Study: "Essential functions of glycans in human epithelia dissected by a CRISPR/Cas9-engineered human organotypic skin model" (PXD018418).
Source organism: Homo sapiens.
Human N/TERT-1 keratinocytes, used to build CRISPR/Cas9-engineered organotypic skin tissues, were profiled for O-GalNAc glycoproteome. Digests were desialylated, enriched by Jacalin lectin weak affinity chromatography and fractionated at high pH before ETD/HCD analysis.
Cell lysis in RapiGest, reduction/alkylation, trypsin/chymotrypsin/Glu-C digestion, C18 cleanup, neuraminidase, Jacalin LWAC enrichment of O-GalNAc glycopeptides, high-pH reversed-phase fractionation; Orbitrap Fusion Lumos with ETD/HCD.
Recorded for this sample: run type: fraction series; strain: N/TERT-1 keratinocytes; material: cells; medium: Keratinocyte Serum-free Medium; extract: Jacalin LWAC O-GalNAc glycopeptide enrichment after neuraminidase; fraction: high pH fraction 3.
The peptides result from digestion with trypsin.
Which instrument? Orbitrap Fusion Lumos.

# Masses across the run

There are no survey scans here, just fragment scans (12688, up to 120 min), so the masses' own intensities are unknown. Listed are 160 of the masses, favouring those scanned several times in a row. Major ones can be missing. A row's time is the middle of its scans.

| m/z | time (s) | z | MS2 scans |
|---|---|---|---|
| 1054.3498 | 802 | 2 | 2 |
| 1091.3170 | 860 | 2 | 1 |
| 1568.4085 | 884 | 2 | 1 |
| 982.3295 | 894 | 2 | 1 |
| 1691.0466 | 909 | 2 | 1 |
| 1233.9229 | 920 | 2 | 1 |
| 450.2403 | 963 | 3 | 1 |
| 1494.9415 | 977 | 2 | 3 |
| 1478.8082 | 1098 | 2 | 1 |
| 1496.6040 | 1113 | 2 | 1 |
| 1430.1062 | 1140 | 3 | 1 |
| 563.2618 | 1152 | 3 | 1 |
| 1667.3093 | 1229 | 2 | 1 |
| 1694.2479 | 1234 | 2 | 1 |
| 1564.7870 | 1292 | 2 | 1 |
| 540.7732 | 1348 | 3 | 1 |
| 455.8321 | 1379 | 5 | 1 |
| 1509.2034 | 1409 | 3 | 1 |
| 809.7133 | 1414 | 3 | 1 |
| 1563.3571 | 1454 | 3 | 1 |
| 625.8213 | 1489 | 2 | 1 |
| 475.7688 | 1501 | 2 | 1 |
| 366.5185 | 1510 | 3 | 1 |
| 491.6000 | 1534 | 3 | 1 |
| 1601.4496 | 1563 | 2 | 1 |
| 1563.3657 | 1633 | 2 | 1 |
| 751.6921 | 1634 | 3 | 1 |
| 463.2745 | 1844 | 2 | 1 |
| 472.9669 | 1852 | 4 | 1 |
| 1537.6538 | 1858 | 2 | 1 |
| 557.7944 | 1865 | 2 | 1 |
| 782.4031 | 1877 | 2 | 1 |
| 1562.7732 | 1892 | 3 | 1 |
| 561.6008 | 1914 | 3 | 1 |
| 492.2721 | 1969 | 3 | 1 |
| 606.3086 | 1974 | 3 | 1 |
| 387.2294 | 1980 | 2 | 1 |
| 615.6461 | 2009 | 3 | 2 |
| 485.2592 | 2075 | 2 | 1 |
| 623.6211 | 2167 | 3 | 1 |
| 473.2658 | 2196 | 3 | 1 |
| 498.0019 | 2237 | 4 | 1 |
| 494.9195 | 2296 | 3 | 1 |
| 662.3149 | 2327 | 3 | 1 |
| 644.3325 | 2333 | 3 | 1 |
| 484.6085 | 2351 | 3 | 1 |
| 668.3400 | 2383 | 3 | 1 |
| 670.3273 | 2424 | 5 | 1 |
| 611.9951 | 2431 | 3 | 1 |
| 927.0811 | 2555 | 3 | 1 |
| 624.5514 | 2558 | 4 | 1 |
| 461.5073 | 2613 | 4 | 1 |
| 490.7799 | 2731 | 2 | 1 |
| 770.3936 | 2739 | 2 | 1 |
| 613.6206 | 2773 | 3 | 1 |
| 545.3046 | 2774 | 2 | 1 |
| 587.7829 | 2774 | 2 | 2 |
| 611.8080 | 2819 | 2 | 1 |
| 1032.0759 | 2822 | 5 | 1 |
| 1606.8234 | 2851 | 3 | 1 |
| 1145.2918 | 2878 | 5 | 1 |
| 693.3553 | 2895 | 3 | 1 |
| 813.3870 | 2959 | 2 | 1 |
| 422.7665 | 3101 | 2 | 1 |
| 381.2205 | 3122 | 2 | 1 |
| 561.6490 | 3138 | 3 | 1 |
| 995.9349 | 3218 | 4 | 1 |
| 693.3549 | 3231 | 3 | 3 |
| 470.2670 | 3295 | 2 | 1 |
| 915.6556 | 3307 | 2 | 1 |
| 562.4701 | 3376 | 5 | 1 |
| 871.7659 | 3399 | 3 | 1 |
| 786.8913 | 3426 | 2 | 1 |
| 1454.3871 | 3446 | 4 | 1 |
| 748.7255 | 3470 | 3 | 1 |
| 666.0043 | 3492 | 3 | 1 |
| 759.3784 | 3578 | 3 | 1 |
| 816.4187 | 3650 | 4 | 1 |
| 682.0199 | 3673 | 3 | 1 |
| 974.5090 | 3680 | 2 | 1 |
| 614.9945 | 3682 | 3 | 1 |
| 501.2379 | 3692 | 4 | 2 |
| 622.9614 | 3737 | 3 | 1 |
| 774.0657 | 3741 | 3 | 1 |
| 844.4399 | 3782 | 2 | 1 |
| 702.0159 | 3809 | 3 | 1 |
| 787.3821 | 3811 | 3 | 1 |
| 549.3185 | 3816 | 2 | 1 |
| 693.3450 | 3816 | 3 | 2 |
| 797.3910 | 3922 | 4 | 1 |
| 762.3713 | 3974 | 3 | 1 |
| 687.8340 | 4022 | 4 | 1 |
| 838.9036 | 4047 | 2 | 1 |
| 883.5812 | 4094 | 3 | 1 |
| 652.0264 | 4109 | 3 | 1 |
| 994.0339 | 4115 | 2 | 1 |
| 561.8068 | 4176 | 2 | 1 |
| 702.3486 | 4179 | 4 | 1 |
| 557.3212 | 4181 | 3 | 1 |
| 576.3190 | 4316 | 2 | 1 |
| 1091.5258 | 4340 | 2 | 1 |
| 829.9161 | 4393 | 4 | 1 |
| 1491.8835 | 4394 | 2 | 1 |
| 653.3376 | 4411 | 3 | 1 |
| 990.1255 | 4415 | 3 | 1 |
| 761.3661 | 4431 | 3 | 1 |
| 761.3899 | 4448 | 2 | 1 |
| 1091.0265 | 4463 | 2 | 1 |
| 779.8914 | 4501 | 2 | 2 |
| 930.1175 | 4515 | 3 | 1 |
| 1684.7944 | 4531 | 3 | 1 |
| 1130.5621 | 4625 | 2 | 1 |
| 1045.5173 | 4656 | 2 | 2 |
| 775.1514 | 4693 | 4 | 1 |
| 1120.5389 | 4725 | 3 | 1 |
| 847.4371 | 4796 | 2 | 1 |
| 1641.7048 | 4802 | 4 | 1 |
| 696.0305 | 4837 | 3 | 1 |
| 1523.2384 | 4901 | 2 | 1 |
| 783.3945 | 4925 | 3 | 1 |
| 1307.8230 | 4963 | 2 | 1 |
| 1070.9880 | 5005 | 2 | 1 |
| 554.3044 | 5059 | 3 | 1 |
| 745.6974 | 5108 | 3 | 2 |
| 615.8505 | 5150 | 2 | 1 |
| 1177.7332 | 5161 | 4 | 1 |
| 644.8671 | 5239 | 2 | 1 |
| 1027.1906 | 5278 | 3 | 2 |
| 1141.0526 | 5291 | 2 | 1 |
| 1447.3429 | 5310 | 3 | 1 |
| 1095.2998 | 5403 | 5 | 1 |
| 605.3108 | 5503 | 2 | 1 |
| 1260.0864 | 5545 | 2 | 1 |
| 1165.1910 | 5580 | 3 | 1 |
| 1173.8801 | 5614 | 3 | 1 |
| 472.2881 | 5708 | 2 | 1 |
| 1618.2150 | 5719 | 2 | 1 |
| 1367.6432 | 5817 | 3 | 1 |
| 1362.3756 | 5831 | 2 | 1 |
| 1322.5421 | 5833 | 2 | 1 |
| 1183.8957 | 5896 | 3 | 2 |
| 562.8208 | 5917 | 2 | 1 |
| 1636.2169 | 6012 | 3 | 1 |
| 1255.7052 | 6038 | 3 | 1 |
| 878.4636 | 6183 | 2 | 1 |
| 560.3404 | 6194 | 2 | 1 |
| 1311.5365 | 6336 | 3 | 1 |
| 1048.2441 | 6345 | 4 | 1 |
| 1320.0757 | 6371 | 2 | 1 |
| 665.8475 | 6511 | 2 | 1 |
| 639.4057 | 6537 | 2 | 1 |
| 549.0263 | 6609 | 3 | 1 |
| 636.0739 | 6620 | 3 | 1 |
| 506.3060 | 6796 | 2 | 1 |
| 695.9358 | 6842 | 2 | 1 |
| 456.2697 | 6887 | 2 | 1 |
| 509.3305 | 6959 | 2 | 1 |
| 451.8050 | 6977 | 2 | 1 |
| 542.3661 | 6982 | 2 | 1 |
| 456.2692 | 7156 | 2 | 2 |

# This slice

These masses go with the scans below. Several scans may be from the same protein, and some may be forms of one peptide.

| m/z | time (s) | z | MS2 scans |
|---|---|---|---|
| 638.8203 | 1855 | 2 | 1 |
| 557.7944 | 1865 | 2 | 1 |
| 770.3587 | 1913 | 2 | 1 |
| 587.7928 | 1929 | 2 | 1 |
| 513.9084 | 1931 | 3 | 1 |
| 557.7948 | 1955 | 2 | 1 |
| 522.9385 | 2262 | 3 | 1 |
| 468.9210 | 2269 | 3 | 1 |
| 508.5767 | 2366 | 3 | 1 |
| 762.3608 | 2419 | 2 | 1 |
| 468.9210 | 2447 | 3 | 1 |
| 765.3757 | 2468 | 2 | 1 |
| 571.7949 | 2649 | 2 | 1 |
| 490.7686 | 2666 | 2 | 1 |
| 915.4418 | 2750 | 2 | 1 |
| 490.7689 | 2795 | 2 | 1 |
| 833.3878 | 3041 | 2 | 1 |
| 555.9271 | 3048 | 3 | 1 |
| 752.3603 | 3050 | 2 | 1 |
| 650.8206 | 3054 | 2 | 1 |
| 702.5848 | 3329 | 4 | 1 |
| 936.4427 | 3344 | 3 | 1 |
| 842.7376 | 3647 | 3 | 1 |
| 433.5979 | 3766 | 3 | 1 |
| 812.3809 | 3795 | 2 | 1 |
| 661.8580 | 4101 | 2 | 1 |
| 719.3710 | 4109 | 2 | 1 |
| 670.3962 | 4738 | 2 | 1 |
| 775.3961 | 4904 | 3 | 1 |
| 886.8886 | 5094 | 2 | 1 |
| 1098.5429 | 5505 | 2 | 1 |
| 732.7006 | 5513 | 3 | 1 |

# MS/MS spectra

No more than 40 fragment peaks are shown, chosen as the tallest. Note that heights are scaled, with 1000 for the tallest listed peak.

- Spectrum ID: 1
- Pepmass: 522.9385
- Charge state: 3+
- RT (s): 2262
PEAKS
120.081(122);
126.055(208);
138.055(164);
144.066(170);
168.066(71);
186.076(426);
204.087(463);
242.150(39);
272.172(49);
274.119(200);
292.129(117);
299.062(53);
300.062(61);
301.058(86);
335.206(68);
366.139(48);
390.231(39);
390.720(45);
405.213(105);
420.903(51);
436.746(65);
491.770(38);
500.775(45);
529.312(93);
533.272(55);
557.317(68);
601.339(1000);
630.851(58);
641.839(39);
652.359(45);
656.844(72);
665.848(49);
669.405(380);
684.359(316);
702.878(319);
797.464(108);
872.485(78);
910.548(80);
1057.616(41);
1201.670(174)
Best candidate: GSFLQPTAKPR with O-linked sugar of composition HexNAc1Hex1 (+365.132 Da) (unlocalised)
Confidence: 0.90
Source protein: Olfactomedin-like protein 2A (OLFML2A, Q68BL7)
Fragment ions: imm(F) 120.081; HexNAc fragment oxonium 138.055; HexNAc fragment oxonium 144.066; HexNAc-2H2O oxonium 168.066; HexNAc-H2O oxonium 186.076; HexNAc oxonium 204.087; internal LQ 242.150; y2+ 272.172; b3-H2O+ 274.119; b3+ 292.129; y6++ 335.206; HexHexNAc oxonium 366.139; y7-H2O++ 390.231; y7-NH3++ 390.720; b4+ 405.213; y9++ 529.312; b5+ 533.272; Y0++ 601.339; y6+ 669.405; Y1++ 702.878; y7+ 797.464; y8+ 910.548; y9+ 1057.616; Y0+ 1201.670

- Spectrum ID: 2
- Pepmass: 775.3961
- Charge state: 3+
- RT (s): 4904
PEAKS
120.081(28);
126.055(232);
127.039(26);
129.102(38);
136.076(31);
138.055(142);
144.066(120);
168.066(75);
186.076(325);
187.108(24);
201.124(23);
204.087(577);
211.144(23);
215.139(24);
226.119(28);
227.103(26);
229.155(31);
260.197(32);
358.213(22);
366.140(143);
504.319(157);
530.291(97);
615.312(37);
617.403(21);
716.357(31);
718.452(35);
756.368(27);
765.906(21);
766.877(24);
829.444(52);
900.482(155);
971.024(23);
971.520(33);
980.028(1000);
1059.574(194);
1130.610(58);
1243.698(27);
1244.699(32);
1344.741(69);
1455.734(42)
Best candidate: KSENGVTLAPEDTLPFLK with O-linked sugar of composition HexNAc1Hex1 (+365.132 Da) (unlocalised)
Confidence: 0.90
Source protein: Bone morphogenetic protein receptor type-1A (BMPR1A, P36894)
Fragment ions: imm(F) 120.081; y1-H2O+ 129.102; HexNAc fragment oxonium 138.055; HexNAc fragment oxonium 144.066; HexNAc-2H2O oxonium 168.066; HexNAc-H2O oxonium 186.076; internal VT 201.124; HexNAc oxonium 204.087; internal LP 211.144; internal TL 215.139; internal PE 227.103; y2+ 260.197; internal LPF 358.213; HexHexNAc oxonium 366.140; y4+ 504.319; y9++ 530.291; b6+ 615.312; y5+ 617.403; b7+ 716.357; y6+ 718.452; b8+ 829.444; b9+ 900.482; Y0++ 980.028; y9+ 1059.574; y10+ 1130.610; y11+ 1243.698; y11+ 13C 1244.699; y12+ 1344.741; b14+ 1455.734

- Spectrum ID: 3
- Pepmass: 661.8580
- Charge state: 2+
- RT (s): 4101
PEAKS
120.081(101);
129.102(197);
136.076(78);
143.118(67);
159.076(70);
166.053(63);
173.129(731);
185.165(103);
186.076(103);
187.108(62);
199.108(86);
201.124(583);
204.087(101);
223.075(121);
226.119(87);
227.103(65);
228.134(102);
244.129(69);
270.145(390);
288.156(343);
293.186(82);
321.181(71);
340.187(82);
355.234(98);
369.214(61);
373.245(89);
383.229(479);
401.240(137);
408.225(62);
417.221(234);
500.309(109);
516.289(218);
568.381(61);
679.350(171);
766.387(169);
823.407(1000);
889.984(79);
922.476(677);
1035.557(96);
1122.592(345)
Best candidate: SISIVGSYVGNRA
Confidence: 0.99
Source protein: Alcohol dehydrogenase 1 (ADH1, P00330, Saccharomyces cerevisiae), a common contaminant
Fragment ions: imm(Y) 136.076; a2+ 173.129; b2+ 201.124; internal VGS-H2O 226.119; internal VGS 244.129; b3-H2O+ 270.145; b3+ 288.156; a4+ 373.245; b4-H2O+ 383.229; b4+ 401.240; y4+ 417.221; b5+ 500.309; y5+ 516.289; y6+ 679.350; y7+ 766.387; y8+ 823.407; y9+ 922.476; y10+ 1035.557; y11+ 1122.592

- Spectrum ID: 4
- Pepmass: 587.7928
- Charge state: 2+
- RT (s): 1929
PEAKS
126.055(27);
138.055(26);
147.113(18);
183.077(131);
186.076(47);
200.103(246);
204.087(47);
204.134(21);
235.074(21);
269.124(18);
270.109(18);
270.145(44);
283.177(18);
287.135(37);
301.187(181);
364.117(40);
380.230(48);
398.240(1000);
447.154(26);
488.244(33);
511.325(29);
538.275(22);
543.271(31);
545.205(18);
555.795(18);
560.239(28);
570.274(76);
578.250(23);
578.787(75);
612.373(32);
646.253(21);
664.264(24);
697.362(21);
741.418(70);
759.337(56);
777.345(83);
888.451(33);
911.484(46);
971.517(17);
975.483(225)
Best candidate: AQSM[Oxidation]ETLPPGK
Confidence: 0.99
Source protein: Polypeptide N-acetylgalactosaminyltransferase 2 (GALNT2, Q10471)
Fragment ions: y1+ 147.113; b2-NH3+ 183.077; b2+ 200.103; y2+ 204.134; internal SM[Oxidation] 235.074; b3-H2O+ 269.124; b3-NH3+ 270.109; y3-H2O+ 283.177; b3+ 287.135; y3+ 301.187; internal SM[Oxidation]E 364.117; y4-H2O+ 380.230; y4+ 398.240; y9++ 488.244; y5+ 511.325; y10-H2O++ 543.271; b5-H2O+ 545.205; prec-CH4SO++ 555.795; prec-H2O++ 578.787; y6+ 612.373; b6-H2O+ 646.253; b6+ 664.264; y7+ 741.418; b7-H2O+ 759.337; b7+ 777.345; y8+ 888.451; y9-CH4SO+ 911.484; y9+ 975.483

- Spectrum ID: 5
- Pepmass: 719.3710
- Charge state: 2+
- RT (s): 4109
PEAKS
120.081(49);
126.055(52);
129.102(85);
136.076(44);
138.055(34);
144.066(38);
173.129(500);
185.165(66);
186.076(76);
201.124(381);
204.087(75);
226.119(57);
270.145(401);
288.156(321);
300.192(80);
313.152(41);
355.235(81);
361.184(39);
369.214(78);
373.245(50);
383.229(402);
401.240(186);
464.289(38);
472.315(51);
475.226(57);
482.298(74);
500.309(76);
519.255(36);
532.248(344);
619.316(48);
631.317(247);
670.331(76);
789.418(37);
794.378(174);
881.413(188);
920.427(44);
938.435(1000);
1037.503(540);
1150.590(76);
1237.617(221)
Compared with scan 3, this peptide measures about 115.03 Da heavier. Recurring here: that scan's b2+, b3+, b4+ and b5+. Moved by the same mass: scan 3's y4+ to 532.248 (y5+ here), y5+ to 631.317 (y6+ here), y6+ to 794.378 (y7+ here), y7+ to 881.413 (y8+ here), y8+ to 938.435 (y9+ here).
Best candidate: SISIVGSYVGNRAD
Confidence: 0.99
Source protein: Alcohol dehydrogenase 1 (ADH1, P00330, Saccharomyces cerevisiae), a common contaminant
Fragment ions: imm(Y) 136.076; a2+ 173.129; b2+ 201.124; b3-H2O+ 270.145; b3+ 288.156; internal SIV 300.192; y3+ 361.184; a4+ 373.245; b4-H2O+ 383.229; b4+ 401.240; a5+ 472.315; y4+ 475.226; b5-H2O+ 482.298; b5+ 500.309; y10++ 519.255; y5+ 532.248; y12++ 619.316; y6+ 631.317; b8-H2O+ 789.418; y7+ 794.378; y8+ 881.413; y9-H2O+ 920.427; y9+ 938.435; y10+ 1037.503; y11+ 1150.590; y12+ 1237.617

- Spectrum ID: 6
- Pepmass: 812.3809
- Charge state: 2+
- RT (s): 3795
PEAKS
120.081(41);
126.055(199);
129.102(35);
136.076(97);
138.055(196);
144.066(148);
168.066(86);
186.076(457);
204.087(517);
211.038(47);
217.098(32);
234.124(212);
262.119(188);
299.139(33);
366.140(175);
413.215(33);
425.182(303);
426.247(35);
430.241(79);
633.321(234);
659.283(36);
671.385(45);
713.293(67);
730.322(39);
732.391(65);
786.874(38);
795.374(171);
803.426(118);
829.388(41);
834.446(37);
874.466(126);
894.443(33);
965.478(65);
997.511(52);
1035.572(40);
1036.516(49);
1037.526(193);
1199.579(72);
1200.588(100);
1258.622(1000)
Best candidate: NFYYAAVPS[Glycan:O-HexNAc1Hex1]AR
Confidence: 0.90
Source protein: Polypeptide N-acetylgalactosaminyltransferase 2 (GALNT2, Q10471)
Fragment ions: imm(F) 120.081; imm(Y) 136.076; HexNAc fragment oxonium 138.055; HexNAc fragment oxonium 144.066; HexNAc-2H2O oxonium 168.066; HexNAc-H2O oxonium 186.076; HexNAc oxonium 204.087; a2+ 234.124; b2+ 262.119; HexHexNAc oxonium 366.140; y4-NH3+ 413.215; b3+ 425.182; y4+ 430.241; b5+ 659.283; y7+ 671.385; b6-NH3+ 713.293; b6+ 730.322; b7+ 829.388; y8+ 834.446; y9+ 997.511; Y0+ 1258.622

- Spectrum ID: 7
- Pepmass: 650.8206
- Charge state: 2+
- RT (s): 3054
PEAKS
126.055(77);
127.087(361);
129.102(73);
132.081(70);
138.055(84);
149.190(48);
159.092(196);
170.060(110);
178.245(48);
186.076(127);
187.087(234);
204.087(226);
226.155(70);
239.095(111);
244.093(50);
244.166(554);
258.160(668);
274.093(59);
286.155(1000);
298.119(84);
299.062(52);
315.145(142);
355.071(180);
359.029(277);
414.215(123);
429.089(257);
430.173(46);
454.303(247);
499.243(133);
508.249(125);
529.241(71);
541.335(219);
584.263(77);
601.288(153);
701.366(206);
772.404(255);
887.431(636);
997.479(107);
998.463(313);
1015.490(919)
Best candidate: VWQDAC[Carbamidomethyl]SPLPK
Confidence: 0.99
Source protein: Laminin subunit alpha-3 (LAMA3, Q16787)
Fragment ions: y1-H2O+ 129.102; imm(W) 159.092; y2-H2O+ 226.155; internal QD 244.093; y2+ 244.166; a2+ 258.160; b2+ 286.155; internal WQ 315.145; b3+ 414.215; internal WQD 430.173; y4+ 454.303; y9-H2O++ 499.243; y9++ 508.249; b4+ 529.241; y5+ 541.335; y10++ 601.288; y6+ 701.366; y7+ 772.404; y8+ 887.431; y9-H2O+ 997.479; y9-NH3+ 998.463; y9+ 1015.490

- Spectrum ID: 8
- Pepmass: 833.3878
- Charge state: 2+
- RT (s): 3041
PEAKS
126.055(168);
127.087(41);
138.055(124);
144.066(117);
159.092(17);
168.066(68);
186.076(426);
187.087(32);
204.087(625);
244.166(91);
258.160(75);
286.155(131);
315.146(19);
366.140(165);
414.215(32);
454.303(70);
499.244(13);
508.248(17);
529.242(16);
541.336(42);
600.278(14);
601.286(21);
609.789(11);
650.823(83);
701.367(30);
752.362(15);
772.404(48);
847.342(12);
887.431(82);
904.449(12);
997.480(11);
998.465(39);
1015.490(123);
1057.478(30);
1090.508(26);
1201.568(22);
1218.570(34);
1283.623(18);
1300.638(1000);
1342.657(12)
Best candidate: VWQDAC[Carbamidomethyl]S[Glycan:O-HexNAc1Hex1]PLPK
Confidence: 0.90
Source protein: Laminin subunit alpha-3 (LAMA3, Q16787)
Fragment ions: HexNAc fragment oxonium 138.055; HexNAc fragment oxonium 144.066; imm(W) 159.092; HexNAc-2H2O oxonium 168.066; HexNAc-H2O oxonium 186.076; HexNAc oxonium 204.087; y2+ 244.166; a2+ 258.160; b2+ 286.155; internal WQ 315.146; HexHexNAc oxonium 366.140; b3+ 414.215; y4+ 454.303; y9-H2O++ 499.244; y9++ 508.248; b4+ 529.242; y5+ 541.336; b5+ 600.278; y10++ 601.286; Y0++ 650.823; y6+ 701.367; Y1++ 752.362; y7+ 772.404; b7+ 847.342; y8+ 887.431; y9-H2O+ 997.480; y9-NH3+ 998.465; y9+ 1015.490; b9+ 1057.478; y10+ 1201.568; Y0+ 1300.638

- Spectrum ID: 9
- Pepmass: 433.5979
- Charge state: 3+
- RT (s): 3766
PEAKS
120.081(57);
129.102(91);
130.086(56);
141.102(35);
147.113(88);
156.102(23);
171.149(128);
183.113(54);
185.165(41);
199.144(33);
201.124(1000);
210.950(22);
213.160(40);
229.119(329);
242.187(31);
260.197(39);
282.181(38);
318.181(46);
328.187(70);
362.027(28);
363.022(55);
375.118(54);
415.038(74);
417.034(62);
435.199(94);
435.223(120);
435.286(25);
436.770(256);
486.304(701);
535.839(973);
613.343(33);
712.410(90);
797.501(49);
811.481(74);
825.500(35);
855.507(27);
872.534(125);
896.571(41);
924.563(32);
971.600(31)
Best candidate: DLVVGLRTGQIK
Confidence: 0.90
Source protein: Enolase 1 (ENO1, P00924, Saccharomyces cerevisiae), a common contaminant
Fragment ions: y1-H2O+ 129.102; y1-NH3+ 130.086; y1+ 147.113; internal VV-CO 171.149; internal LV-CO 185.165; internal VV 199.144; a2+ 201.124; internal LV 213.160; b2+ 229.119; y2-H2O+ 242.187; y2+ 260.197; b3+ 328.187; y8++ 436.770; y9++ 486.304; y10++ 535.839; y7-H2O+ 797.501; y8-NH3+ 855.507; y8+ 872.534; y9+ 971.600

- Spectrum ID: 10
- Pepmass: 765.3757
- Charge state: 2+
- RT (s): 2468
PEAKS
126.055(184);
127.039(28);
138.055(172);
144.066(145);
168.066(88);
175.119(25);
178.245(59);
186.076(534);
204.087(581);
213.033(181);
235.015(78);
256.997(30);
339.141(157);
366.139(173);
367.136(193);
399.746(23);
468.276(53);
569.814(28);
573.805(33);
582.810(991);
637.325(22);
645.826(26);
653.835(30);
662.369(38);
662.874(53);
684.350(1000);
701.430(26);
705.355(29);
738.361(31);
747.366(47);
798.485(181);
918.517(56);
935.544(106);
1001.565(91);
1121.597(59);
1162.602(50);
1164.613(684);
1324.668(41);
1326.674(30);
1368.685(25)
Best candidate: no reliable match

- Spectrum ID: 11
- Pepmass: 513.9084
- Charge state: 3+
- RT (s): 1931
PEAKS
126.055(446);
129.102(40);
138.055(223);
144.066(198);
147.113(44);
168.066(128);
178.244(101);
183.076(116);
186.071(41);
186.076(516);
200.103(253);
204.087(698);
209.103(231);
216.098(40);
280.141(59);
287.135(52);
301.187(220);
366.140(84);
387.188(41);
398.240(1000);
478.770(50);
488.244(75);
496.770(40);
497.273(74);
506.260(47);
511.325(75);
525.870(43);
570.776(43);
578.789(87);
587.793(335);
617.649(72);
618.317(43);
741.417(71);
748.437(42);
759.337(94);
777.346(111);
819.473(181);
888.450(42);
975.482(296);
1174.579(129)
Best candidate: AQSM[Oxidation]ETLPPGK plus O-linked sugar of composition HexNAc1Hex1 (+365.132 Da), site not determined
Confidence: 0.90
Source protein: Polypeptide N-acetylgalactosaminyltransferase 2 (GALNT2, Q10471)
Fragment ions: y1-H2O+ 129.102; HexNAc fragment oxonium 138.055; HexNAc fragment oxonium 144.066; y1+ 147.113; HexNAc-2H2O oxonium 168.066; b2-NH3+ 183.076; HexNAc-H2O oxonium 186.076; b2+ 200.103; HexNAc oxonium 204.087; internal QS 216.098; b3+ 287.135; y3+ 301.187; HexHexNAc oxonium 366.140; y4+ 398.240; y9++ 488.244; y5+ 511.325; Y0++ 587.793; y7+ 741.417; b7-H2O+ 759.337; b7+ 777.346; y8+ 888.450; y9+ 975.482; Y0+ 1174.579

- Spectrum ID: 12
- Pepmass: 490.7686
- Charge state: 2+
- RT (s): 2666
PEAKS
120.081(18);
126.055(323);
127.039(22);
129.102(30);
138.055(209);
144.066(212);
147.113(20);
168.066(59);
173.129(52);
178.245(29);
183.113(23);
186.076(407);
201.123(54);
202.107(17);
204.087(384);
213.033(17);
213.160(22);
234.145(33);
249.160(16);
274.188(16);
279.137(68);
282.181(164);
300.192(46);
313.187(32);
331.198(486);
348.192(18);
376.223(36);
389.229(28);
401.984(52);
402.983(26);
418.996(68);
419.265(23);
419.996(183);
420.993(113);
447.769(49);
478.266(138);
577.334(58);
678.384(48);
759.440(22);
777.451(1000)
Best candidate: VTVFPSK plus O-linked sugar of composition HexNAc1 (+203.079 Da), site not determined
Confidence: 0.90
Source protein: Integrin alpha-6 (ITGA6, P23229)
Fragment ions: imm(F) 120.081; y1-H2O+ 129.102; HexNAc fragment oxonium 138.055; HexNAc fragment oxonium 144.066; y1+ 147.113; HexNAc-2H2O oxonium 168.066; a2+ 173.129; b2-H2O+ 183.113; HexNAc-H2O oxonium 186.076; b2+ 201.123; HexNAc oxonium 204.087; y2+ 234.145; b3-H2O+ 282.181; b3+ 300.192; y3-H2O+ 313.187; y3+ 331.198; internal TVF 348.192; Y0++ 389.229; y4+ 478.266; y5+ 577.334; y6+ 678.384; Y0+ 777.451

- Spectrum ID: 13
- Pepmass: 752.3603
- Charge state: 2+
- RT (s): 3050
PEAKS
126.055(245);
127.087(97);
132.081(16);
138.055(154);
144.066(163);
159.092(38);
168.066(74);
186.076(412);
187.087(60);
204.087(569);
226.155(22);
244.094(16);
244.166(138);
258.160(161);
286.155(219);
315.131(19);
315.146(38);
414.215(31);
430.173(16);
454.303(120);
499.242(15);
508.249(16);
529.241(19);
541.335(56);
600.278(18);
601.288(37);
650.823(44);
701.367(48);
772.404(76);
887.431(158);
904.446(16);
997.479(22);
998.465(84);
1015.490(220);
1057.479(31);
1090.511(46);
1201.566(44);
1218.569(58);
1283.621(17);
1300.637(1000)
Best candidate: VWQDAC[Carbamidomethyl]S[Glycan:O-HexNAc1]PLPK
Confidence: 0.90
Source protein: Laminin subunit alpha-3 (LAMA3, Q16787)
Fragment ions: HexNAc fragment oxonium 138.055; HexNAc fragment oxonium 144.066; imm(W) 159.092; HexNAc-2H2O oxonium 168.066; HexNAc-H2O oxonium 186.076; HexNAc oxonium 204.087; y2-H2O+ 226.155; internal QD 244.094; y2+ 244.166; a2+ 258.160; b2+ 286.155; internal QDA 315.131; internal WQ 315.146; b3+ 414.215; internal WQD 430.173; y4+ 454.303; y9-H2O++ 499.242; y9++ 508.249; b4+ 529.241; y5+ 541.335; b5+ 600.278; y10++ 601.288; Y0++ 650.823; y6+ 701.367; y7+ 772.404; y8+ 887.431; y9-H2O+ 997.479; y9-NH3+ 998.465; y9+ 1015.490; b9+ 1057.479; y10+ 1201.566; Y0+ 1300.637

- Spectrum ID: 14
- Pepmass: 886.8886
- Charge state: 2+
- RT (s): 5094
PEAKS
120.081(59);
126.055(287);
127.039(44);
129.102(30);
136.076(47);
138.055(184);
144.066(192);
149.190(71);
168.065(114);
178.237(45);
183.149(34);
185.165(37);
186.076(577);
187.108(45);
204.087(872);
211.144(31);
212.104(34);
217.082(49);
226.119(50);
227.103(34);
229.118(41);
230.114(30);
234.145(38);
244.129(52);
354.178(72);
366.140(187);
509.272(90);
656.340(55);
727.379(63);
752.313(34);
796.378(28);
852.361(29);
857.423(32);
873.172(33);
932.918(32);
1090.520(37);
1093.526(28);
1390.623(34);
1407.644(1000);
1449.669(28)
Best candidate: DTTSFEAFFQSK plus O-linked sugar of composition HexNAc1Hex1 (+365.132 Da), site not determined
Confidence: 0.90
Source protein: Alpha-N-acetylgalactosaminide alpha-2,6-sialyltransferase 2 (ST6GALNAC2, Q9UJ37)
Fragment ions: imm(F) 120.081; y1-H2O+ 129.102; HexNAc fragment oxonium 138.055; HexNAc fragment oxonium 144.066; HexNAc-2H2O oxonium 168.065; HexNAc-H2O oxonium 186.076; HexNAc oxonium 204.087; b2+ 217.082; y2+ 234.145; HexHexNAc oxonium 366.140; y4+ 509.272; y5+ 656.340; y6+ 727.379; b7+ 752.313; y9+ 1090.520; Y0+ 1407.644

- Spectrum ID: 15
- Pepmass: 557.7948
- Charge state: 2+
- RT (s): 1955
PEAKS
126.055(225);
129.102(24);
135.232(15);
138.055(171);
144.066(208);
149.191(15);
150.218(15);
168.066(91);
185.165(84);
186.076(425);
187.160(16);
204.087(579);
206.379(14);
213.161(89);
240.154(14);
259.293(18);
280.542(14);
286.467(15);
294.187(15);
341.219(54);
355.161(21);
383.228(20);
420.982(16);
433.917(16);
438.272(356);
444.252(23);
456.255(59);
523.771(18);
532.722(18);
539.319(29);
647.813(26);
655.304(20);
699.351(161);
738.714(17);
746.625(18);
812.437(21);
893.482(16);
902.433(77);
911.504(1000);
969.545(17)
Best candidate: VLC[Carbamidomethyl]T[Glycan:O-HexNAc1]PPPK
Confidence: 0.90
Source protein: Membrane cofactor protein (CD46, P15529)
Fragment ions: y1-H2O+ 129.102; HexNAc fragment oxonium 138.055; HexNAc fragment oxonium 144.066; HexNAc-2H2O oxonium 168.066; a2+ 185.165; HexNAc-H2O oxonium 186.076; HexNAc oxonium 204.087; b2+ 213.161; y3+ 341.219; y4+ 438.272; Y0++ 456.255; y5+ 539.319; y6+ 699.351; y7+ 812.437; Y0+ 911.504

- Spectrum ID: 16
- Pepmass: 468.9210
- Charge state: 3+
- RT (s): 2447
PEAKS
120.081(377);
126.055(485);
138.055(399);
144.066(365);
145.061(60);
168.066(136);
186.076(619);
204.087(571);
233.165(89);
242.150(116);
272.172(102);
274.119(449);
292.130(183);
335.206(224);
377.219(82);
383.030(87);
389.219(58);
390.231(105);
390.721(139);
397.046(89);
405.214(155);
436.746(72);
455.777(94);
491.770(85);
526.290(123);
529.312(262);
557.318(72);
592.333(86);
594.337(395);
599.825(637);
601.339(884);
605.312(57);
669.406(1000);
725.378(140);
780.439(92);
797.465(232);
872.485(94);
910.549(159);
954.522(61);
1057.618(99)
Best candidate: GSFLQPTAKPR plus O-linked sugar of composition HexNAc1 (+203.079 Da), site not determined
Confidence: 0.90
Source protein: Olfactomedin-like protein 2A (OLFML2A, Q68BL7)
Fragment ions: imm(F) 120.081; HexNAc fragment oxonium 138.055; HexNAc fragment oxonium 144.066; b2+ 145.061; HexNAc-2H2O oxonium 168.066; HexNAc-H2O oxonium 186.076; HexNAc oxonium 204.087; internal LQ 242.150; y2+ 272.172; b3-H2O+ 274.119; b3+ 292.130; y6++ 335.206; a4+ 377.219; internal FLQ 389.219; y7-H2O++ 390.231; y7-NH3++ 390.721; b4+ 405.214; y8++ 455.777; y9++ 529.312; Y0++ 601.339; y6+ 669.406; y7-NH3+ 780.439; y7+ 797.465; y8+ 910.549; y9+ 1057.618

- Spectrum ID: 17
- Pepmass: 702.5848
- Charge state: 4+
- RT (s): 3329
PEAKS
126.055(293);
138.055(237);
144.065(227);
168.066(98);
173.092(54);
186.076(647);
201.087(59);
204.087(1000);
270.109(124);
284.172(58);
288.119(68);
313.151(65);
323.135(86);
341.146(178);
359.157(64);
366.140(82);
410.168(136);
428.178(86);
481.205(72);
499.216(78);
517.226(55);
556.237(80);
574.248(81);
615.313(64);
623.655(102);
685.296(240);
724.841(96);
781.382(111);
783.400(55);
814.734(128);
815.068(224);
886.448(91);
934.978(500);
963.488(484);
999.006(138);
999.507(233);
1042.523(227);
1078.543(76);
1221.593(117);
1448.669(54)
Best candidate: EASASAGPPILSGTC[Carbamidomethyl]LTVDGHHHK, carrying O-linked sugar of composition HexNAc1Hex1 (+365.132 Da) at an undetermined site
Confidence: 0.90
Source protein: Cysteine-rich motor neuron 1 protein (CRIM1, Q9NZV1)
Fragment ions: HexNAc fragment oxonium 138.055; HexNAc fragment oxonium 144.065; HexNAc-2H2O oxonium 168.066; a2+ 173.092; HexNAc-H2O oxonium 186.076; b2+ 201.087; HexNAc oxonium 204.087; b3-H2O+ 270.109; y2+ 284.172; b3+ 288.119; internal SAGP 313.151; b4-H2O+ 341.146; b4+ 359.157; HexHexNAc oxonium 366.140; b5-H2O+ 428.178; b6-H2O+ 499.216; b6+ 517.226; b7-H2O+ 556.237; b7+ 574.248; y5+ 615.313; y17+++ 623.655; y13++ 724.841; y14++ 781.382; Y0+++ 814.734; Y0+++ 13C 815.068; y16++ 886.448; y17++ 934.978; y18++ 963.488; y19++ 999.006; y19++ 13C 999.507; y20++ 1042.523; y13+ 1448.669

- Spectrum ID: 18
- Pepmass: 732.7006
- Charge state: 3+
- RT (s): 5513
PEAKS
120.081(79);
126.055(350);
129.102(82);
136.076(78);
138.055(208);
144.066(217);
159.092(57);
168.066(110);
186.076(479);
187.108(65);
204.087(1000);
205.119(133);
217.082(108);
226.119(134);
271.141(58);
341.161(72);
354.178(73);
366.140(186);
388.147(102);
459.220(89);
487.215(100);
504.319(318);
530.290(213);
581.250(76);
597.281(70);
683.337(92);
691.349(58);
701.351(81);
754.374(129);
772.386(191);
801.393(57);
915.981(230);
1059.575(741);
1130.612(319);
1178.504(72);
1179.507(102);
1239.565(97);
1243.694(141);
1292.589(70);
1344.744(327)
Best candidate: SENGVTLAPEDTLPFLK and O-linked sugar of composition HexNAc1Hex1 (+365.132 Da), position not fixed by the fragments
Confidence: 0.90
Source protein: Bone morphogenetic protein receptor type-1A (BMPR1A, P36894)
Fragment ions: imm(F) 120.081; y1-H2O+ 129.102; HexNAc fragment oxonium 138.055; HexNAc fragment oxonium 144.066; HexNAc-2H2O oxonium 168.066; HexNAc-H2O oxonium 186.076; HexNAc oxonium 204.087; b2+ 217.082; internal NGV 271.141; HexHexNAc oxonium 366.140; b4+ 388.147; a5+ 459.220; b5+ 487.215; y4+ 504.319; y9++ 530.290; b7-H2O+ 683.337; b7+ 701.351; b8-H2O+ 754.374; b8+ 772.386; Y0++ 915.981; y9+ 1059.575; y10+ 1130.612; y11+ 1243.694; y12+ 1344.744

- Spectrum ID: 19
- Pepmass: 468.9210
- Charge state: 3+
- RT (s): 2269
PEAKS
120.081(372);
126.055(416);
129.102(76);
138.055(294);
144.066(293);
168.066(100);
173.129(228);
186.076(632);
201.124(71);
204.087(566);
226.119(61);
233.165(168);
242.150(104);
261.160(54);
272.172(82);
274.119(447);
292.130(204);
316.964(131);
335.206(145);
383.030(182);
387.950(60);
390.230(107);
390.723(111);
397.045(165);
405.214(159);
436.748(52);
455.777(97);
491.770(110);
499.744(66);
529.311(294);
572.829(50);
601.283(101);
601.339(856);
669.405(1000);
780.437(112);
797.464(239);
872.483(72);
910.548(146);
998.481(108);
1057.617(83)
Best candidate: GSFLQPTAKPR with O-linked sugar of composition HexNAc1 (+203.079 Da); the site is not settled
Confidence: 0.90
Source protein: Olfactomedin-like protein 2A (OLFML2A, Q68BL7)
Fragment ions: imm(F) 120.081; HexNAc fragment oxonium 138.055; HexNAc fragment oxonium 144.066; HexNAc-2H2O oxonium 168.066; HexNAc-H2O oxonium 186.076; HexNAc oxonium 204.087; internal QP 226.119; internal FL-CO 233.165; internal LQ 242.150; internal FL 261.160; y2+ 272.172; b3-H2O+ 274.119; b3+ 292.130; y6++ 335.206; y7-H2O++ 390.230; y7-NH3++ 390.723; b4+ 405.214; y8++ 455.777; y9++ 529.311; y10++ 572.829; Y0++ 601.339; y6+ 669.405; y7-NH3+ 780.437; y7+ 797.464; y8+ 910.548; y9+ 1057.617

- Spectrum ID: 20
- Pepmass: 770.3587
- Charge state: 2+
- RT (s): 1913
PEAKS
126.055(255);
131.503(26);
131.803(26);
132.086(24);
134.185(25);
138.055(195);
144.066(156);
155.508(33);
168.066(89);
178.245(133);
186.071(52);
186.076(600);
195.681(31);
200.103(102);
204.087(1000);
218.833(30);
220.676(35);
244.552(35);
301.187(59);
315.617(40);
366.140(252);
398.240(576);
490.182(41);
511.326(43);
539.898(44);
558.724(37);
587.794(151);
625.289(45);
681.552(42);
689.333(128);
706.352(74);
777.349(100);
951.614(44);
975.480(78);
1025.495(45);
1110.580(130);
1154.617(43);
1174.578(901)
Best candidate: AQSM[Oxidation]ETLPPGK, carrying O-linked sugar of composition HexNAc1Hex1 (+365.132 Da) at an undetermined site
Confidence: 0.90
Source protein: Polypeptide N-acetylgalactosaminyltransferase 2 (GALNT2, Q10471)
Fragment ions: HexNAc fragment oxonium 138.055; HexNAc fragment oxonium 144.066; HexNAc-2H2O oxonium 168.066; HexNAc-H2O oxonium 186.076; b2+ 200.103; HexNAc oxonium 204.087; y3+ 301.187; HexHexNAc oxonium 366.140; y4+ 398.240; y5+ 511.326; Y0++ 587.794; Y1++ 689.333; b7+ 777.349; y9+ 975.480; Y0+ 1174.578

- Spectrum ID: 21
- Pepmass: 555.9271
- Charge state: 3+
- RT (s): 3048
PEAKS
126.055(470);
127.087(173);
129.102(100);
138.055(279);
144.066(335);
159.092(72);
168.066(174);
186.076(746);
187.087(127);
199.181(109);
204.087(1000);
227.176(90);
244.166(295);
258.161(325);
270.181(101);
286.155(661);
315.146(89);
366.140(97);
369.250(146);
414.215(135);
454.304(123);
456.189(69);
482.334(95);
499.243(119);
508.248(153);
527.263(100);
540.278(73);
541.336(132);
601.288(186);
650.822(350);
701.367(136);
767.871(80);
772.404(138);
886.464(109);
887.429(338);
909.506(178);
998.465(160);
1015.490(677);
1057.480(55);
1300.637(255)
Best candidate: VWQDAC[Carbamidomethyl]S[Glycan:O-HexNAc1Hex1]PLPK
Confidence: 0.90
Source protein: Laminin subunit alpha-3 (LAMA3, Q16787)
Fragment ions: y1-H2O+ 129.102; HexNAc fragment oxonium 138.055; HexNAc fragment oxonium 144.066; imm(W) 159.092; HexNAc-2H2O oxonium 168.066; HexNAc-H2O oxonium 186.076; HexNAc oxonium 204.087; y2+ 244.166; a2+ 258.161; b2+ 286.155; internal WQ 315.146; HexHexNAc oxonium 366.140; b3+ 414.215; y4+ 454.304; y9-H2O++ 499.243; y9++ 508.248; y5+ 541.336; y10++ 601.288; Y0++ 650.822; y6+ 701.367; y7+ 772.404; y8+ 887.429; y9-NH3+ 998.465; y9+ 1015.490; b9+ 1057.480; Y0+ 1300.637

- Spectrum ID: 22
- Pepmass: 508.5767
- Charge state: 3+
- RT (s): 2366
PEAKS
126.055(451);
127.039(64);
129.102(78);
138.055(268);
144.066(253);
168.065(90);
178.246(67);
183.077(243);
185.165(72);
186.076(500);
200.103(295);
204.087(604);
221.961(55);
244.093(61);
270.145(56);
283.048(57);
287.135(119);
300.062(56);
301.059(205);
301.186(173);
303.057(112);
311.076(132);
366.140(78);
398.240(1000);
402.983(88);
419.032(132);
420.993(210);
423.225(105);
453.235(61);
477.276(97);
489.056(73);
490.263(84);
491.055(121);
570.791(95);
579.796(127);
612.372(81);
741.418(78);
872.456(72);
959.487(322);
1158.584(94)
Best candidate: AQSMETLPPGK + O-linked sugar of composition HexNAc1Hex1 (+365.132 Da) (site open)
Confidence: 0.90
Source protein: Polypeptide N-acetylgalactosaminyltransferase 2 (GALNT2, Q10471)
Fragment ions: y1-H2O+ 129.102; HexNAc fragment oxonium 138.055; HexNAc fragment oxonium 144.066; HexNAc-2H2O oxonium 168.065; b2-NH3+ 183.077; HexNAc-H2O oxonium 186.076; b2+ 200.103; HexNAc oxonium 204.087; b3+ 287.135; y3+ 301.186; HexHexNAc oxonium 366.140; y4+ 398.240; Y0++ 579.796; y6+ 612.372; y7+ 741.418; y8+ 872.456; y9+ 959.487; Y0+ 1158.584

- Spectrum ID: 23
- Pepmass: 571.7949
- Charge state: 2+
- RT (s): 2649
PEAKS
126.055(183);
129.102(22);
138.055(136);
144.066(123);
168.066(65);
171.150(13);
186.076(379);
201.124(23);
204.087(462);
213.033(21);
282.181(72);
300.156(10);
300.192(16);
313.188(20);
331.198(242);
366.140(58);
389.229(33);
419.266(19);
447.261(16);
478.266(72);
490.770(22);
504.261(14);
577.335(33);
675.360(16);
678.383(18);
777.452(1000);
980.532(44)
Best candidate: VTVFPSK with O-linked sugar of composition HexNAc1Hex1 (+365.132 Da); the site is not settled
Confidence: 0.90
Source protein: Integrin alpha-6 (ITGA6, P23229)
Fragment ions: y1-H2O+ 129.102; HexNAc fragment oxonium 138.055; HexNAc fragment oxonium 144.066; HexNAc-2H2O oxonium 168.066; HexNAc-H2O oxonium 186.076; b2+ 201.124; HexNAc oxonium 204.087; b3-H2O+ 282.181; b3+ 300.192; y3-H2O+ 313.188; y3+ 331.198; HexHexNAc oxonium 366.140; Y0++ 389.229; a4+ 419.266; b4+ 447.261; y4+ 478.266; Y1++ 490.770; y5+ 577.335; y6+ 678.383; Y0+ 777.452; Y1+ 980.532

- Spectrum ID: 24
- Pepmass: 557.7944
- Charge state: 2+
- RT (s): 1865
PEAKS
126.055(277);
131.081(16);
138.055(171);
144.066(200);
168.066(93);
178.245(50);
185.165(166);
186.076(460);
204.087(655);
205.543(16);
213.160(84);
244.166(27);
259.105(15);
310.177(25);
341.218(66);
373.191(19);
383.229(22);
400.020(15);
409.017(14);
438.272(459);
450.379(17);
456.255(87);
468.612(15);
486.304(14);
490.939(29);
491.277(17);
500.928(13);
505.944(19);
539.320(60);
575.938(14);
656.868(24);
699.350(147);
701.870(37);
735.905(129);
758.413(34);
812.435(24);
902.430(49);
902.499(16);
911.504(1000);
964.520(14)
Best candidate: VLC[Carbamidomethyl]T[Glycan:O-HexNAc1]PPPK
Confidence: 0.90
Source protein: Membrane cofactor protein (CD46, P15529)
Fragment ions: HexNAc fragment oxonium 138.055; HexNAc fragment oxonium 144.066; HexNAc-2H2O oxonium 168.066; a2+ 185.165; HexNAc-H2O oxonium 186.076; HexNAc oxonium 204.087; b2+ 213.160; y2+ 244.166; y3+ 341.218; b3+ 373.191; y4+ 438.272; Y0++ 456.255; y5+ 539.320; y6+ 699.350; y7+ 812.435; Y0+ 911.504

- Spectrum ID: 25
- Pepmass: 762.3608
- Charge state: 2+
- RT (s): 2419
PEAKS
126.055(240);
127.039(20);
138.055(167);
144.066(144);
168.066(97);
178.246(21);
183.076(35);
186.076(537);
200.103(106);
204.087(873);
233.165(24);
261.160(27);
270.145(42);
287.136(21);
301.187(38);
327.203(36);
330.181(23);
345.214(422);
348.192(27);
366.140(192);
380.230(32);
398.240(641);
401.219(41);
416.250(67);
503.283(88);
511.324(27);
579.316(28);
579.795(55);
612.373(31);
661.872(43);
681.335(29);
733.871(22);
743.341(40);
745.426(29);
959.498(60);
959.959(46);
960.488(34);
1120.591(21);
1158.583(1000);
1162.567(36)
Best candidate: AQSMETLPPGK, carrying O-linked sugar of composition HexNAc1Hex1 (+365.132 Da) at an undetermined site
Confidence: 0.90
Source protein: Polypeptide N-acetylgalactosaminyltransferase 2 (GALNT2, Q10471)
Fragment ions: HexNAc fragment oxonium 138.055; HexNAc fragment oxonium 144.066; HexNAc-2H2O oxonium 168.066; b2-NH3+ 183.076; HexNAc-H2O oxonium 186.076; b2+ 200.103; HexNAc oxonium 204.087; b3+ 287.136; y3+ 301.187; HexHexNAc oxonium 366.140; y4-H2O+ 380.230; y4+ 398.240; y5+ 511.324; Y0++ 579.795; y6+ 612.373; Y1++ 681.335; b7-H2O+ 743.341; Y0+ 1158.583

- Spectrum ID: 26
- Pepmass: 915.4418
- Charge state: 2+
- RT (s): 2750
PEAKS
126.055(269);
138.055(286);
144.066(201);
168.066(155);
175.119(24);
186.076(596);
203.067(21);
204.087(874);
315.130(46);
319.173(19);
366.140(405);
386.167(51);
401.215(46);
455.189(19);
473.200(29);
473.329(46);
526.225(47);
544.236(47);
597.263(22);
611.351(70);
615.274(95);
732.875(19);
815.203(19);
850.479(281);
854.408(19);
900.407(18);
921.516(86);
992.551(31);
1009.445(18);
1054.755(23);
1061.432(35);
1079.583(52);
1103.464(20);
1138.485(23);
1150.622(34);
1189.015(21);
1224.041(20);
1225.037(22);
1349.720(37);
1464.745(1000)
Best candidate: DAQAS[Glycan:O-HexNAc1Hex1]AAPAAPLPER
Confidence: 0.90
Source protein: Equilibrative nucleoside transporter 1 (SLC29A1, Q99808)
Fragment ions: HexNAc fragment oxonium 138.055; HexNAc fragment oxonium 144.066; HexNAc-2H2O oxonium 168.066; y1+ 175.119; HexNAc-H2O oxonium 186.076; HexNAc oxonium 204.087; b3+ 315.130; HexHexNAc oxonium 366.140; b4+ 386.167; y3+ 401.215; b5-H2O+ 455.189; b5+ 473.200; b6-H2O+ 526.225; b6+ 544.236; b7-H2O+ 597.263; y5+ 611.351; b7+ 615.274; Y0++ 732.875; y8+ 850.479; b10+ 854.408; y9+ 921.516; y10+ 992.551; y11+ 1079.583; y12+ 1150.622; y14+ 1349.720; Y0+ 1464.745

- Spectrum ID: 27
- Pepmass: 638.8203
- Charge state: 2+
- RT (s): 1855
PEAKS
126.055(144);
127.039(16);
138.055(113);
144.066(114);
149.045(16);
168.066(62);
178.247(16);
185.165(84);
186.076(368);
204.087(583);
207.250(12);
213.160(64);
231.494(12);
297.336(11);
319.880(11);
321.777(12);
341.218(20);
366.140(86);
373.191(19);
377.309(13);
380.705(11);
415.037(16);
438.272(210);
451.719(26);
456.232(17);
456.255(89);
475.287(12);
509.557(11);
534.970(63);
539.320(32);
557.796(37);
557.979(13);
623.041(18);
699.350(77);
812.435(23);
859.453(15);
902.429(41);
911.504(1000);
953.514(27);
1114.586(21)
Best candidate: VLC[Carbamidomethyl]T[Glycan:O-HexNAc1Hex1]PPPK
Confidence: 0.90
Source protein: Membrane cofactor protein (CD46, P15529)
Fragment ions: HexNAc fragment oxonium 138.055; HexNAc fragment oxonium 144.066; HexNAc-2H2O oxonium 168.066; a2+ 185.165; HexNAc-H2O oxonium 186.076; HexNAc oxonium 204.087; b2+ 213.160; y3+ 341.218; HexHexNAc oxonium 366.140; b3+ 373.191; y4+ 438.272; b4-H2O+ 456.232; Y0++ 456.255; y5+ 539.320; Y1++ 557.796; y6+ 699.350; y7+ 812.435; Y0+ 911.504; Y1+ 1114.586

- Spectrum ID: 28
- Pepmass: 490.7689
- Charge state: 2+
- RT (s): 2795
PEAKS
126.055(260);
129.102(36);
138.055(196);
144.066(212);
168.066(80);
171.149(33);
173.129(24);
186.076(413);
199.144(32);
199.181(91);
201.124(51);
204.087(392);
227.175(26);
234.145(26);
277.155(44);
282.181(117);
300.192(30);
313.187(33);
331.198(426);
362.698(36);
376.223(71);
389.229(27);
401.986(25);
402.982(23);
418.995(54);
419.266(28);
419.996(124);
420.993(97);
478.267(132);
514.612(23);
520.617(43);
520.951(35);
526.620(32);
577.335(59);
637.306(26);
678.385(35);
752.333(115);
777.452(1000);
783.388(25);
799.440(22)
Best candidate: VTVFPSK with O-linked sugar of composition HexNAc1 (+203.079 Da); the site is not settled
Confidence: 0.90
Source protein: Integrin alpha-6 (ITGA6, P23229)
Fragment ions: y1-H2O+ 129.102; HexNAc fragment oxonium 138.055; HexNAc fragment oxonium 144.066; HexNAc-2H2O oxonium 168.066; a2+ 173.129; HexNAc-H2O oxonium 186.076; b2+ 201.124; HexNAc oxonium 204.087; y2+ 234.145; b3-H2O+ 282.181; b3+ 300.192; y3-H2O+ 313.187; y3+ 331.198; Y0++ 389.229; y4+ 478.267; y5+ 577.335; y6+ 678.385; Y0+ 777.452

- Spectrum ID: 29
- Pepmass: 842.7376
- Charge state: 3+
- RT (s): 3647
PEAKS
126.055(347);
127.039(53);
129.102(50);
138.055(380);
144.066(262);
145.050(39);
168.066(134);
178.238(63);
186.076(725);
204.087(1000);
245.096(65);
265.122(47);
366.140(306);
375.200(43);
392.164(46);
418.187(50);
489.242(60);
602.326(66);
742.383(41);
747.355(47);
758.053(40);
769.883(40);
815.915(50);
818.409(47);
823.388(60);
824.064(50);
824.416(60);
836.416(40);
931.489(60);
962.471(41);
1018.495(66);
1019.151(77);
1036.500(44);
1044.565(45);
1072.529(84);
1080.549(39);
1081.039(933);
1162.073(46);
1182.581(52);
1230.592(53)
Best candidate: no peptide assigned

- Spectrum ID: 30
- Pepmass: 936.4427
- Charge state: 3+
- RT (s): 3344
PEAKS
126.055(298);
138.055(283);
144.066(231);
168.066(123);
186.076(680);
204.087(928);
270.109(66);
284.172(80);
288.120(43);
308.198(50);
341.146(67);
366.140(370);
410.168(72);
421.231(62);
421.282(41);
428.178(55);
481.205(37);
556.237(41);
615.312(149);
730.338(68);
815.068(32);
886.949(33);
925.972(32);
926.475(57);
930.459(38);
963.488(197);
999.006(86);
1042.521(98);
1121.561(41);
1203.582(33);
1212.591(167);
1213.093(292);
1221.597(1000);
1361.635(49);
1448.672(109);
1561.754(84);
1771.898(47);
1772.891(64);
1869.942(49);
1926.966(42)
Best candidate: no peptide assigned

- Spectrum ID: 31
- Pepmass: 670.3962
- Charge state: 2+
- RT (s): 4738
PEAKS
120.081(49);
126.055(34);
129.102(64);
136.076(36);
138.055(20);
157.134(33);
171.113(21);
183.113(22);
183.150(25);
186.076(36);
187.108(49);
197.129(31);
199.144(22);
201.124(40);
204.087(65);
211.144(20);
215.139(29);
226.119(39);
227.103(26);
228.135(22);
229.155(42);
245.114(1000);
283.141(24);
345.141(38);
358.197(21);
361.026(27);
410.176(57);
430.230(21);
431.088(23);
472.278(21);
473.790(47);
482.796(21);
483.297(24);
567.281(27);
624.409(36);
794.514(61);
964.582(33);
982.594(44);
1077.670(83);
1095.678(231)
Best candidate: SPIKVVGLSTLPE
Confidence: 0.75
Source protein: Alcohol dehydrogenase 1 (ADH1, P00330, Saccharomyces cerevisiae), a common contaminant, if the peptide is right
Fragment ions: internal GL 171.113; internal LS-H2O 183.113; internal PI-CO 183.150; internal TL-H2O 197.129; internal VV 199.144; internal LS 201.124; internal PI 211.144; internal TL 215.139; y2-H2O+ 227.103; y2+ 245.114; y3+ 358.197; b10-H2O++ 482.796; b10-H2O++ 13C 483.297; b6+ 624.409; b8+ 794.514; b10-H2O+ 964.582; b10+ 982.594; b11-H2O+ 1077.670; b11+ 1095.678

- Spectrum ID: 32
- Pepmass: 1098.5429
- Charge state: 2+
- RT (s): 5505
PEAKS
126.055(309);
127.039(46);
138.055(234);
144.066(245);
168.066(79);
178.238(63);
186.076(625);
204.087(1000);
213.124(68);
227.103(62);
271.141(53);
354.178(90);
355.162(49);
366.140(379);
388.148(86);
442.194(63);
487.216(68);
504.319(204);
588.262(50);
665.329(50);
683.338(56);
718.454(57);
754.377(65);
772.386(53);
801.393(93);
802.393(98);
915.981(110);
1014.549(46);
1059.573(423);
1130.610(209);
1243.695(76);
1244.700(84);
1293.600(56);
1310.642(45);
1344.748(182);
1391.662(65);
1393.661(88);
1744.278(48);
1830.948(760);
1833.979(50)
Best candidate: SENGVTLAPEDTLPFLK with O-linked sugar of composition HexNAc1Hex1 (+365.132 Da) (unlocalised)
Confidence: 0.90
Source protein: Bone morphogenetic protein receptor type-1A (BMPR1A, P36894)
Fragment ions: HexNAc fragment oxonium 138.055; HexNAc fragment oxonium 144.066; HexNAc-2H2O oxonium 168.066; HexNAc-H2O oxonium 186.076; HexNAc oxonium 204.087; internal PE 227.103; internal NGV 271.141; HexHexNAc oxonium 366.140; b4+ 388.148; b5+ 487.216; y4+ 504.319; b6+ 588.262; b7-H2O+ 683.338; y6+ 718.454; b8-H2O+ 754.377; b8+ 772.386; Y0++ 915.981; y9+ 1059.573; y10+ 1130.610; y11+ 1243.695; y11+ 13C 1244.700; y12+ 1344.748; Y0+ 1830.948

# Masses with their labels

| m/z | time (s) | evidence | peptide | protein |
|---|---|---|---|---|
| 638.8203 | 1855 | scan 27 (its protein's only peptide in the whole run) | VLC[Carbamidomethyl]T[Glycan:O-HexNAc1Hex1]PPPK | CD46 (rests on one peptide) |
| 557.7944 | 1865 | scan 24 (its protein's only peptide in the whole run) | VLC[Carbamidomethyl]T[Glycan:O-HexNAc1]PPPK | CD46 (rests on one peptide) |
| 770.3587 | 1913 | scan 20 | AQSM[Oxidation]ETLPPGK with O-linked sugar of composition HexNAc1Hex1 (+365.132 Da); the site is not settled | GALNT2 |
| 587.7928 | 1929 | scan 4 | AQSM[Oxidation]ETLPPGK | GALNT2 |
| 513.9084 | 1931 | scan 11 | AQSM[Oxidation]ETLPPGK plus O-linked sugar of composition HexNAc1Hex1 (+365.132 Da), site not determined | GALNT2 |
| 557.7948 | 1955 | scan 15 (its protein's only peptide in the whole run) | VLC[Carbamidomethyl]T[Glycan:O-HexNAc1]PPPK | CD46 (rests on one peptide) |
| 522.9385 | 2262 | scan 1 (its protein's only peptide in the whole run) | GSFLQPTAKPR, carrying O-linked sugar of composition HexNAc1Hex1 (+365.132 Da) at an undetermined site | OLFML2A (rests on one peptide) |
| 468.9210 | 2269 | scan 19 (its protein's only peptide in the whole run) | GSFLQPTAKPR plus O-linked sugar of composition HexNAc1 (+203.079 Da), site not determined | OLFML2A (rests on one peptide) |
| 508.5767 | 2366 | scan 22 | AQSMETLPPGK + O-linked sugar of composition HexNAc1Hex1 (+365.132 Da) (site open) | GALNT2 |
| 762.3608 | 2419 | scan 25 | AQSMETLPPGK and O-linked sugar of composition HexNAc1Hex1 (+365.132 Da), position not fixed by the fragments | GALNT2 |
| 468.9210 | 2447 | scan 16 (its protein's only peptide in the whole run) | GSFLQPTAKPR + O-linked sugar of composition HexNAc1 (+203.079 Da) (site open) | OLFML2A (rests on one peptide) |
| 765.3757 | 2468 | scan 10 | unknown | - |
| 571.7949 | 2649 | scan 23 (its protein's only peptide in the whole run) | VTVFPSK with O-linked sugar of composition HexNAc1Hex1 (+365.132 Da) (unlocalised) | ITGA6 (rests on one peptide) |
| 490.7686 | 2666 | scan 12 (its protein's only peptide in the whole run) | VTVFPSK, carrying O-linked sugar of composition HexNAc1 (+203.079 Da) at an undetermined site | ITGA6 (rests on one peptide) |
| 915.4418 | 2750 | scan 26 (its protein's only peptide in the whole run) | DAQAS[Glycan:O-HexNAc1Hex1]AAPAAPLPER | SLC29A1 (rests on one peptide) |
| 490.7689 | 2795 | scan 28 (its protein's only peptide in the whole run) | VTVFPSK with O-linked sugar of composition HexNAc1 (+203.079 Da) (unlocalised) | ITGA6 (rests on one peptide) |
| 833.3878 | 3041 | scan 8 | VWQDAC[Carbamidomethyl]S[Glycan:O-HexNAc1Hex1]PLPK | LAMA3 |
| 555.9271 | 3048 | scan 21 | VWQDAC[Carbamidomethyl]S[Glycan:O-HexNAc1Hex1]PLPK | LAMA3 |
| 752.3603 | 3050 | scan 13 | VWQDAC[Carbamidomethyl]S[Glycan:O-HexNAc1]PLPK | LAMA3 |
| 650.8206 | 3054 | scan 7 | VWQDAC[Carbamidomethyl]SPLPK | LAMA3 |
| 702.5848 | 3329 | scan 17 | EASASAGPPILSGTC[Carbamidomethyl]LTVDGHHHK plus O-linked sugar of composition HexNAc1Hex1 (+365.132 Da), site not determined | CRIM1 |
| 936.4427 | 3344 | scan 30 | unknown | - |
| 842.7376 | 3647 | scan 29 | unknown | - |
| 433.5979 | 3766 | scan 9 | DLVVGLRTGQIK | ENO1 of Saccharomyces cerevisiae, a contaminant |
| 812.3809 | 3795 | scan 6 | NFYYAAVPS[Glycan:O-HexNAc1Hex1]AR | GALNT2 |
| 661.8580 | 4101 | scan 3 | SISIVGSYVGNRA | ADH1 of Saccharomyces cerevisiae, a contaminant |
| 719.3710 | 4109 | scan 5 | SISIVGSYVGNRAD | ADH1 of Saccharomyces cerevisiae, a contaminant |
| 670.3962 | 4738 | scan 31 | SPIKVVGLSTLPE (uncertain) | ADH1 of Saccharomyces cerevisiae, a contaminant, if the peptide is right |
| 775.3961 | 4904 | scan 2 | KSENGVTLAPEDTLPFLK with O-linked sugar of composition HexNAc1Hex1 (+365.132 Da) (unlocalised) | BMPR1A |
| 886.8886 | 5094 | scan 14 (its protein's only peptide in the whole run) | DTTSFEAFFQSK and O-linked sugar of composition HexNAc1Hex1 (+365.132 Da), position not fixed by the fragments | ST6GALNAC2 (rests on one peptide) |
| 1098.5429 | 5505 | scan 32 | SENGVTLAPEDTLPFLK with O-linked sugar of composition HexNAc1Hex1 (+365.132 Da) (unlocalised) | BMPR1A |
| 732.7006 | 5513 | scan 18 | SENGVTLAPEDTLPFLK with O-linked sugar of composition HexNAc1Hex1 (+365.132 Da) (unlocalised) | BMPR1A |

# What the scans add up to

- Scans 2, 18 and 32: 2 peptides of Bone morphogenetic protein receptor type-1A (BMPR1A, P36894). These scans cover residues 43-60 of its 532 residues.
- Scans 3 and 5: 2 peptides of Alcohol dehydrogenase 1 (ADH1, P00330, Saccharomyces cerevisiae), a common contaminant. These scans cover residues 288-301 of its 348 residues. Scan 31 may belong here too.
- Scans 4, 6, 11, 20, 22 and 25: 2 peptides of Polypeptide N-acetylgalactosaminyltransferase 2 (GALNT2, Q10471). These scans cover residues 65-75 and 394-404 of its 571 residues.